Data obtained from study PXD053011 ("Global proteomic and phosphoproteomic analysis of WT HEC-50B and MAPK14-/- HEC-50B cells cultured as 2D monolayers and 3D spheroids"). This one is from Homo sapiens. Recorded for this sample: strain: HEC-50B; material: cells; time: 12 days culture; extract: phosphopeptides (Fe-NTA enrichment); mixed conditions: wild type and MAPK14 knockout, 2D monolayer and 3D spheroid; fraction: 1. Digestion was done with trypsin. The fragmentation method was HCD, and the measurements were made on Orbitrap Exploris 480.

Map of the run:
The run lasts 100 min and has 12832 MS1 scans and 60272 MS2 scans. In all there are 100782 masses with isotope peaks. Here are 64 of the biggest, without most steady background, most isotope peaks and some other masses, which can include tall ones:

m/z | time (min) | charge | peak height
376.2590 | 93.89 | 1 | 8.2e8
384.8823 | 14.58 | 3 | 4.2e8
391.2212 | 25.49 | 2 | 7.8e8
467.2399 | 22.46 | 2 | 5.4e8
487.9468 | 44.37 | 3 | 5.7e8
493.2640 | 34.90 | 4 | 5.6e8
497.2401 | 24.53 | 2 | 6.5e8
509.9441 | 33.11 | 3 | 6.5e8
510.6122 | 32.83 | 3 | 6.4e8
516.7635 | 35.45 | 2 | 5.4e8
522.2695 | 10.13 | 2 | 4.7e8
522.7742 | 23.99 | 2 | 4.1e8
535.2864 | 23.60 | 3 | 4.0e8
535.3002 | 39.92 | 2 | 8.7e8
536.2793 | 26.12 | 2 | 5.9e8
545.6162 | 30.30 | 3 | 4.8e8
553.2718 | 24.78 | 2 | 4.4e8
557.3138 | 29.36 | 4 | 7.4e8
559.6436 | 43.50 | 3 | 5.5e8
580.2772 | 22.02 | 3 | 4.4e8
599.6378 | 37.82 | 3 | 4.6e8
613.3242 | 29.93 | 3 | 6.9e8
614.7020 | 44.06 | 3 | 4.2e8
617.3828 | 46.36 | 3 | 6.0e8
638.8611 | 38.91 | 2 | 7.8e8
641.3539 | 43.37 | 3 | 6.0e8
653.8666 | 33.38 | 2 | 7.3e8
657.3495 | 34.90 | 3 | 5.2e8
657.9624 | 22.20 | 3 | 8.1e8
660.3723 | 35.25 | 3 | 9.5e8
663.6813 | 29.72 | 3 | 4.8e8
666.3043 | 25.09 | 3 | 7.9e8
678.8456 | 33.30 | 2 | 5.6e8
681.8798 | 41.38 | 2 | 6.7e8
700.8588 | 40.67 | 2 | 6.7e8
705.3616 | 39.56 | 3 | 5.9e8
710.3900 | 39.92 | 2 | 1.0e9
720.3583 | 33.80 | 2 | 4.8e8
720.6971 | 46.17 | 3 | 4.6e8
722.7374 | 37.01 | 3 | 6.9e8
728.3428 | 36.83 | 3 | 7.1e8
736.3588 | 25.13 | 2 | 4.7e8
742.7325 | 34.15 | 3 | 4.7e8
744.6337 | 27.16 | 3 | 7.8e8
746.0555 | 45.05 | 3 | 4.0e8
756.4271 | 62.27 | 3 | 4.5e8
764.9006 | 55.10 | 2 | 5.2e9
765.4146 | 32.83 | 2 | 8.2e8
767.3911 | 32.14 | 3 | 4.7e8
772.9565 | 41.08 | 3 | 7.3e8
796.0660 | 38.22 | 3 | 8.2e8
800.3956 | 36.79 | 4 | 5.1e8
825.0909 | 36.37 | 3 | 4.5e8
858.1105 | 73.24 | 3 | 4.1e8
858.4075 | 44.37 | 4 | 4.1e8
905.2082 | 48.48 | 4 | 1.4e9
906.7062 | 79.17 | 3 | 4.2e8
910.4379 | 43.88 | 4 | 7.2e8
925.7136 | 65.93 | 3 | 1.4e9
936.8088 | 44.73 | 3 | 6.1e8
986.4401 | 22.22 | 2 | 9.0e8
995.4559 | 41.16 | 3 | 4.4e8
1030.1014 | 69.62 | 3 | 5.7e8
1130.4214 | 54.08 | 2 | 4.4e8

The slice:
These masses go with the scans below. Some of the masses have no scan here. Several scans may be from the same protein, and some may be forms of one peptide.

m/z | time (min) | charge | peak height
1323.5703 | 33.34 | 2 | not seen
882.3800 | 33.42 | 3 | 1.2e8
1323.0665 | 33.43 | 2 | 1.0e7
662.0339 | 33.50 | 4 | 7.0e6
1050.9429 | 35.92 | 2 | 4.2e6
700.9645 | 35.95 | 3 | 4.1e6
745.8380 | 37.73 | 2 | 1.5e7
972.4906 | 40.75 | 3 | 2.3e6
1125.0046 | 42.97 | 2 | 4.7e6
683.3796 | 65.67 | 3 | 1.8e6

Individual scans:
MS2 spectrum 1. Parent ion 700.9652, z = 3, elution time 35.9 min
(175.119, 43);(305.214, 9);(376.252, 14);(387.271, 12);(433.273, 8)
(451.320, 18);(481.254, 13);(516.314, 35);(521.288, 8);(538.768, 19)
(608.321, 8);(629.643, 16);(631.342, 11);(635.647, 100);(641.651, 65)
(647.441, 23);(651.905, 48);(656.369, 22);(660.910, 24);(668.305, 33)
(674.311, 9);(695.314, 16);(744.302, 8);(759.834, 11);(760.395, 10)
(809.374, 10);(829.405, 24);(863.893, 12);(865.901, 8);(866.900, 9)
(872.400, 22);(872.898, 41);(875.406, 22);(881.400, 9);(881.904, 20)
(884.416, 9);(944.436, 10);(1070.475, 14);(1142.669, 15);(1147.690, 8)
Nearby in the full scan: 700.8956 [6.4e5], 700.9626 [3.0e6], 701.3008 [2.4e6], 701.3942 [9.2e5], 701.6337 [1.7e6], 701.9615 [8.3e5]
Candidate peptides:
1. [TMTpro]-SESARGS[Phospho]DS[Phospho]EDEVLR: 0.95
Ion assignments:
mz,ion
175.119,y1
516.314,y4
668.305,prec-98^3
829.405,y7-98
538.768,b8-98^2
481.254,b7-98^2
387.271,y3
631.342,y5
944.436,y8-98
305.214,intact tag
521.288,b2
608.321,b3
744.302,b11-98^2

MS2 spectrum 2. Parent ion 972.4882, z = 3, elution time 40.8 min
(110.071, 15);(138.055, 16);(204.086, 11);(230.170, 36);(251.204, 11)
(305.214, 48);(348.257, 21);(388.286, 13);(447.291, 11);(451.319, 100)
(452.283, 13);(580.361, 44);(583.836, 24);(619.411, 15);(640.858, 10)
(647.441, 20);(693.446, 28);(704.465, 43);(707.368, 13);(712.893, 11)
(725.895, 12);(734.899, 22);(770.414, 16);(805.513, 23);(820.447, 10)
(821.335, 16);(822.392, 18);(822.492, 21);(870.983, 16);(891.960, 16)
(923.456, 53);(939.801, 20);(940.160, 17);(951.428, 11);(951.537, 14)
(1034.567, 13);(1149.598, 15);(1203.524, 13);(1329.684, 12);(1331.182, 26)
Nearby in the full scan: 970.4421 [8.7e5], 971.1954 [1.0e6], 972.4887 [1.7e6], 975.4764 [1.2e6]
Candidate peptides:
1. [TMTpro]-K[TMTpro]QGEDNSTAQDT[Phospho]EELEK[TMTpro] with an M+1 precursor: 0.99
Ion assignments:
mz,ion
451.319,y1
305.214,intact tag
580.361,y2
693.446,y3
583.836,b5^2
734.899,b8^2
822.492,y4
770.414,b9^2
891.960,b11^2
1149.598,y7-98
951.537,y5
1034.567,y6-98
725.895,b8-18^2
640.858,b6^2

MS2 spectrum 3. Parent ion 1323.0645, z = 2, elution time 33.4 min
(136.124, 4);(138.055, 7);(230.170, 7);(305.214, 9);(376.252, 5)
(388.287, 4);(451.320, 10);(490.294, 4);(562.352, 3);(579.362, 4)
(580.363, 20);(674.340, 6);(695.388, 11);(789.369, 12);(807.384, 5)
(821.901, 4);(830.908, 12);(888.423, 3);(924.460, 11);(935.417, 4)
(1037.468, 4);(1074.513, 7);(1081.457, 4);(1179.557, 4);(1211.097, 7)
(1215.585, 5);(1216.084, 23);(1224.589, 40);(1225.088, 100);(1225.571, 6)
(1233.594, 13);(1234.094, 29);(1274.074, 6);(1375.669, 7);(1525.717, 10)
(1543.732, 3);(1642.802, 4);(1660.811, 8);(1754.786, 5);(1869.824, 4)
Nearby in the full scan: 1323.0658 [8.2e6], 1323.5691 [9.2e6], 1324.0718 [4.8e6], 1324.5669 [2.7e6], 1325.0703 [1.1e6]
Candidate peptides:
1. [TMTpro]-ANS[Phospho]DDERPVAS[Phospho]DNDDEK[TMTpro]: 0.99
Ion assignments:
mz,ion
580.363,y2
789.369,b5-98
830.908,y12-98^2
695.388,y3
924.460,y5
451.320,y1
305.214,intact tag
1660.811,y12-98
1074.513,b7-98
1375.669,y10-98
1274.074,prec-98^2
674.340,b4-98
376.252,b1
490.294,b2
562.352,y2-18
888.423,y13-98^2

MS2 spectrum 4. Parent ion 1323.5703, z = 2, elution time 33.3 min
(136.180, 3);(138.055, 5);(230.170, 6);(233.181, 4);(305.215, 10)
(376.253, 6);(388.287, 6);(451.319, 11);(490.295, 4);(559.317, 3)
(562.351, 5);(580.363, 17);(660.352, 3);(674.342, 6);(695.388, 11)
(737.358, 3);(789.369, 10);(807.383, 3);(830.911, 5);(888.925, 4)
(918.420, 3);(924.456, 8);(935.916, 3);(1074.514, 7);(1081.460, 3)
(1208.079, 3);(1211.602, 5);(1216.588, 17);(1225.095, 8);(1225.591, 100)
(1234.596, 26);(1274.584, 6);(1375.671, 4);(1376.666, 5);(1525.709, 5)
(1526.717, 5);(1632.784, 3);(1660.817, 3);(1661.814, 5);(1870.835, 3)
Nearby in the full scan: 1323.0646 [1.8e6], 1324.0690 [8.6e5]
Candidate peptides:
1. [TMTpro]-ANS[Phospho]DDERPVAS[Phospho]DNDDEK[TMTpro] with an M+1 precursor: 0.99
Ion assignments:
mz,ion
580.363,y2
451.319,y1
695.388,y3
789.369,b5-98
305.215,intact tag
924.456,y5
1074.514,b7-98
674.342,b4-98
376.253,b1
830.911,y12-98^2
562.351,y2-18
1376.666,y10-98 isotope
1661.814,y12-98 isotope
1375.671,y10-98
490.295,b2
918.420,b6-98
1660.817,y12-98
559.317,b3-98

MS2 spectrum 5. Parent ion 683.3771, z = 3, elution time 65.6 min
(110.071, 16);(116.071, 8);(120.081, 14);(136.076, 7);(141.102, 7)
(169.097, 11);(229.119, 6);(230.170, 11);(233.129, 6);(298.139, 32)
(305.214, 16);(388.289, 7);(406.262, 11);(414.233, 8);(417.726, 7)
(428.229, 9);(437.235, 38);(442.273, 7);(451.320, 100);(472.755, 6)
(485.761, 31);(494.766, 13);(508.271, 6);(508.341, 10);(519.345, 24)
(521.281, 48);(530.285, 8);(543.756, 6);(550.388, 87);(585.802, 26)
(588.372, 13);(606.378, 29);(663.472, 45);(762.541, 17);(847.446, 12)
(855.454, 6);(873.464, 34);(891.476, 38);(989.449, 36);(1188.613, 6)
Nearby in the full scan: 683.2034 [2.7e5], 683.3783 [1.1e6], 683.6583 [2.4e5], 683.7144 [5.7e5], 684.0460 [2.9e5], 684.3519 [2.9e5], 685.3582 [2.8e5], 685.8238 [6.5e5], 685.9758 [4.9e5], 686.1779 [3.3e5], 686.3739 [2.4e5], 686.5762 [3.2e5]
Candidate peptides:
1. [TMTpro]-TISTS[Phospho]DPAEVLVK[TMTpro]: 0.65
2. [TMTpro]-TIST[Phospho]SDPAEVLVK[TMTpro]: 0.30
These differ only in where the modification sits.
Ion assignments under the best match:
mz,ion
451.320,y1
550.388,y2
663.472,y3
891.476,b6-98
989.449,b6
298.139,internal-PAE
606.378,b3
519.345,b2
762.541,y4
305.214,intact tag
588.372,b3-18
169.097,internal-PA
406.262,b1
141.102,internal-PA-28
1188.613,b9-98
229.119,internal-EV

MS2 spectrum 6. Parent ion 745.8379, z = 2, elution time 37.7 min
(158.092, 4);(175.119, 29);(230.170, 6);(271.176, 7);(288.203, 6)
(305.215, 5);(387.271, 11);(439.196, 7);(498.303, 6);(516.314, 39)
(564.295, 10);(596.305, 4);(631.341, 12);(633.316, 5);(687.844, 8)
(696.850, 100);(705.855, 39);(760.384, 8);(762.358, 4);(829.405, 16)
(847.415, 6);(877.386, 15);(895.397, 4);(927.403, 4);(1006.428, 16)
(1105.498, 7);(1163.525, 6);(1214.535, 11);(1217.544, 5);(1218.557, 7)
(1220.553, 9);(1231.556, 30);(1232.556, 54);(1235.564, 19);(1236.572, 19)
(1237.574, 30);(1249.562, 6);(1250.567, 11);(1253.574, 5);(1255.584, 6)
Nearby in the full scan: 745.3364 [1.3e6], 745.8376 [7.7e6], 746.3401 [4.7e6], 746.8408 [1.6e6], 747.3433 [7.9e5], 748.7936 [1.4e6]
Relative to scan 1, this peptide measures about 610.21 Da lighter. Recurring here: scan 1's y1, y3, y4 and y5.
Candidate peptides:
1. [TMTpro]-GSDS[Phospho]EDEVLR: 0.98
Ion assignments:
mz,ion
696.850,prec-98^2
516.314,y4
175.119,y1
829.405,y7-98
1006.428,b7-98
877.386,b6-98
631.341,y5
387.271,y3
564.295,b3
760.384,y6
271.176,y2-17
1105.498,b8-98
498.303,y4-18
288.203,y2
633.316,b4-98
305.215,intact tag
762.358,b5-98
158.092,y1-17

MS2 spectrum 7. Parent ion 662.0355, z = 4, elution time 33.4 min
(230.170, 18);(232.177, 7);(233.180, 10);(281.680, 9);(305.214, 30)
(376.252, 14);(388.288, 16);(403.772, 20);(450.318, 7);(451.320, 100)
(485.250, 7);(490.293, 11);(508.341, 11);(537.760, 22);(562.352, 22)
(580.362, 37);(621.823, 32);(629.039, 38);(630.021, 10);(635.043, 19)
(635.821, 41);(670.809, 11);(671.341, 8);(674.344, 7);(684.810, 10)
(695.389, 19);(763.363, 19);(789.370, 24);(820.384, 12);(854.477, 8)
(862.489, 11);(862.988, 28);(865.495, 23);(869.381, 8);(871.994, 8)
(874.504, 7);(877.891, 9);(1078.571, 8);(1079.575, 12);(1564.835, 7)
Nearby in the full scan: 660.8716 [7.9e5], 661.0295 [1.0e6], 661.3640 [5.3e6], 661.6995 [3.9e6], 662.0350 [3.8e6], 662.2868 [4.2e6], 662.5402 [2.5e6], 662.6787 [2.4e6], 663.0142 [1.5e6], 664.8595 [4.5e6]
The same neutral mass as scan 3, in a different charge state and at about the same time. Recurring here: that scan's b1, b2, y1, y2 and y3.
Candidate peptides:
1. [TMTpro]-ANS[Phospho]DDERPVAS[Phospho]DNDDEK[TMTpro]: 0.99
Ion assignments:
mz,ion
451.320,y1
635.821,b9-98^2
580.362,y2
305.214,intact tag
789.370,b5-98
537.760,b7-98^2
562.352,y2-18
695.389,y3
376.252,b1
490.293,b2
684.810,b9^2
281.680,y2-18^2
869.381,b13-98^2
671.341,b10-98^2
674.344,b4-98

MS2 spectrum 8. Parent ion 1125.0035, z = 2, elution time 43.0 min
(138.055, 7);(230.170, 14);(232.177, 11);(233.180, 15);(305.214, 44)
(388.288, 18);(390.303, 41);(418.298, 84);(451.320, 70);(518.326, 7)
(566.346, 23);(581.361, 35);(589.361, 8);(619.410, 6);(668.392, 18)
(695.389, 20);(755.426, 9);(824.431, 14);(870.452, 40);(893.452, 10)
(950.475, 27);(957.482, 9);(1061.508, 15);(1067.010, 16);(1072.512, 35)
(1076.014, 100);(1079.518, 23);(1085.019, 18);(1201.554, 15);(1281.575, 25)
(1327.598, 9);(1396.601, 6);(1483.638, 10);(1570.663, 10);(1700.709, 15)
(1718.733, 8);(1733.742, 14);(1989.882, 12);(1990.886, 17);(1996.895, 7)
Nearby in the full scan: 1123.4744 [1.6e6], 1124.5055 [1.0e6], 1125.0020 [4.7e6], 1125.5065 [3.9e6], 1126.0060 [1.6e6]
Candidate peptides:
1. [TMTpro]-IYSSDSDEGS[Phospho]EEDK[TMTpro]: 0.99
Ion assignments:
mz,ion
1076.014,prec-98^2
418.298,b1
451.320,y1
305.214,intact tag
390.303,a1
870.452,b5
581.361,b2
1072.512,b7
950.475,y6-98
1281.575,y9-98
566.346,y2
1079.518,y7-98
695.389,y3
668.392,b3
1201.554,b8
1700.709,b13-98
824.431,y4
1733.742,y13-98
893.452,y5-98
1483.638,y11-98
1570.663,y12-98
1327.598,b10-98
755.426,b4
957.482,b6
1396.601,y10-98

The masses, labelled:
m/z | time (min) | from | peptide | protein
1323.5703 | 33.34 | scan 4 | [TMTpro]-ANS[Phospho]DDERPVAS[Phospho]DNDDEK[TMTpro] with an M+1 precursor | LEO1
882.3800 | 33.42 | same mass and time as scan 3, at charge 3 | [TMTpro]-ANS[Phospho]DDERPVAS[Phospho]DNDDEK[TMTpro] | LEO1
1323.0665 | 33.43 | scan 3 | [TMTpro]-ANS[Phospho]DDERPVAS[Phospho]DNDDEK[TMTpro] | LEO1
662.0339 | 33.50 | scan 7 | [TMTpro]-ANS[Phospho]DDERPVAS[Phospho]DNDDEK[TMTpro] | LEO1
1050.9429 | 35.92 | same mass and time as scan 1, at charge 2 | [TMTpro]-SESARGS[Phospho]DS[Phospho]EDEVLR | LEO1
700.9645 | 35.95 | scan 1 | [TMTpro]-SESARGS[Phospho]DS[Phospho]EDEVLR | LEO1
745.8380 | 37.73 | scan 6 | [TMTpro]-GSDS[Phospho]EDEVLR | LEO1
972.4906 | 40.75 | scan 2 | [TMTpro]-K[TMTpro]QGEDNSTAQDT[Phospho]EELEK[TMTpro] with an M+1 precursor | MTDH
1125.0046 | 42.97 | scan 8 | [TMTpro]-IYSSDSDEGS[Phospho]EEDK[TMTpro] | LEO1
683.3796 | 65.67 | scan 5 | [TMTpro]-TISTS[Phospho]DPAEVLVK[TMTpro] (site uncertain) | MTDH

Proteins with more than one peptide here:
- Scans 1, 3, 4, 6, 7 and 8: 4 peptides of RNA polymerase-associated protein LEO1 (LEO1, Q8WVC0). These scans cover residues 210-226, 271-285 and 605-618 of its 666 residues.
- Scans 2 and 5: 2 peptides of Protein LYRIC (MTDH, Q86UE4). These scans cover residues 451-467 and 492-504 of its 582 residues.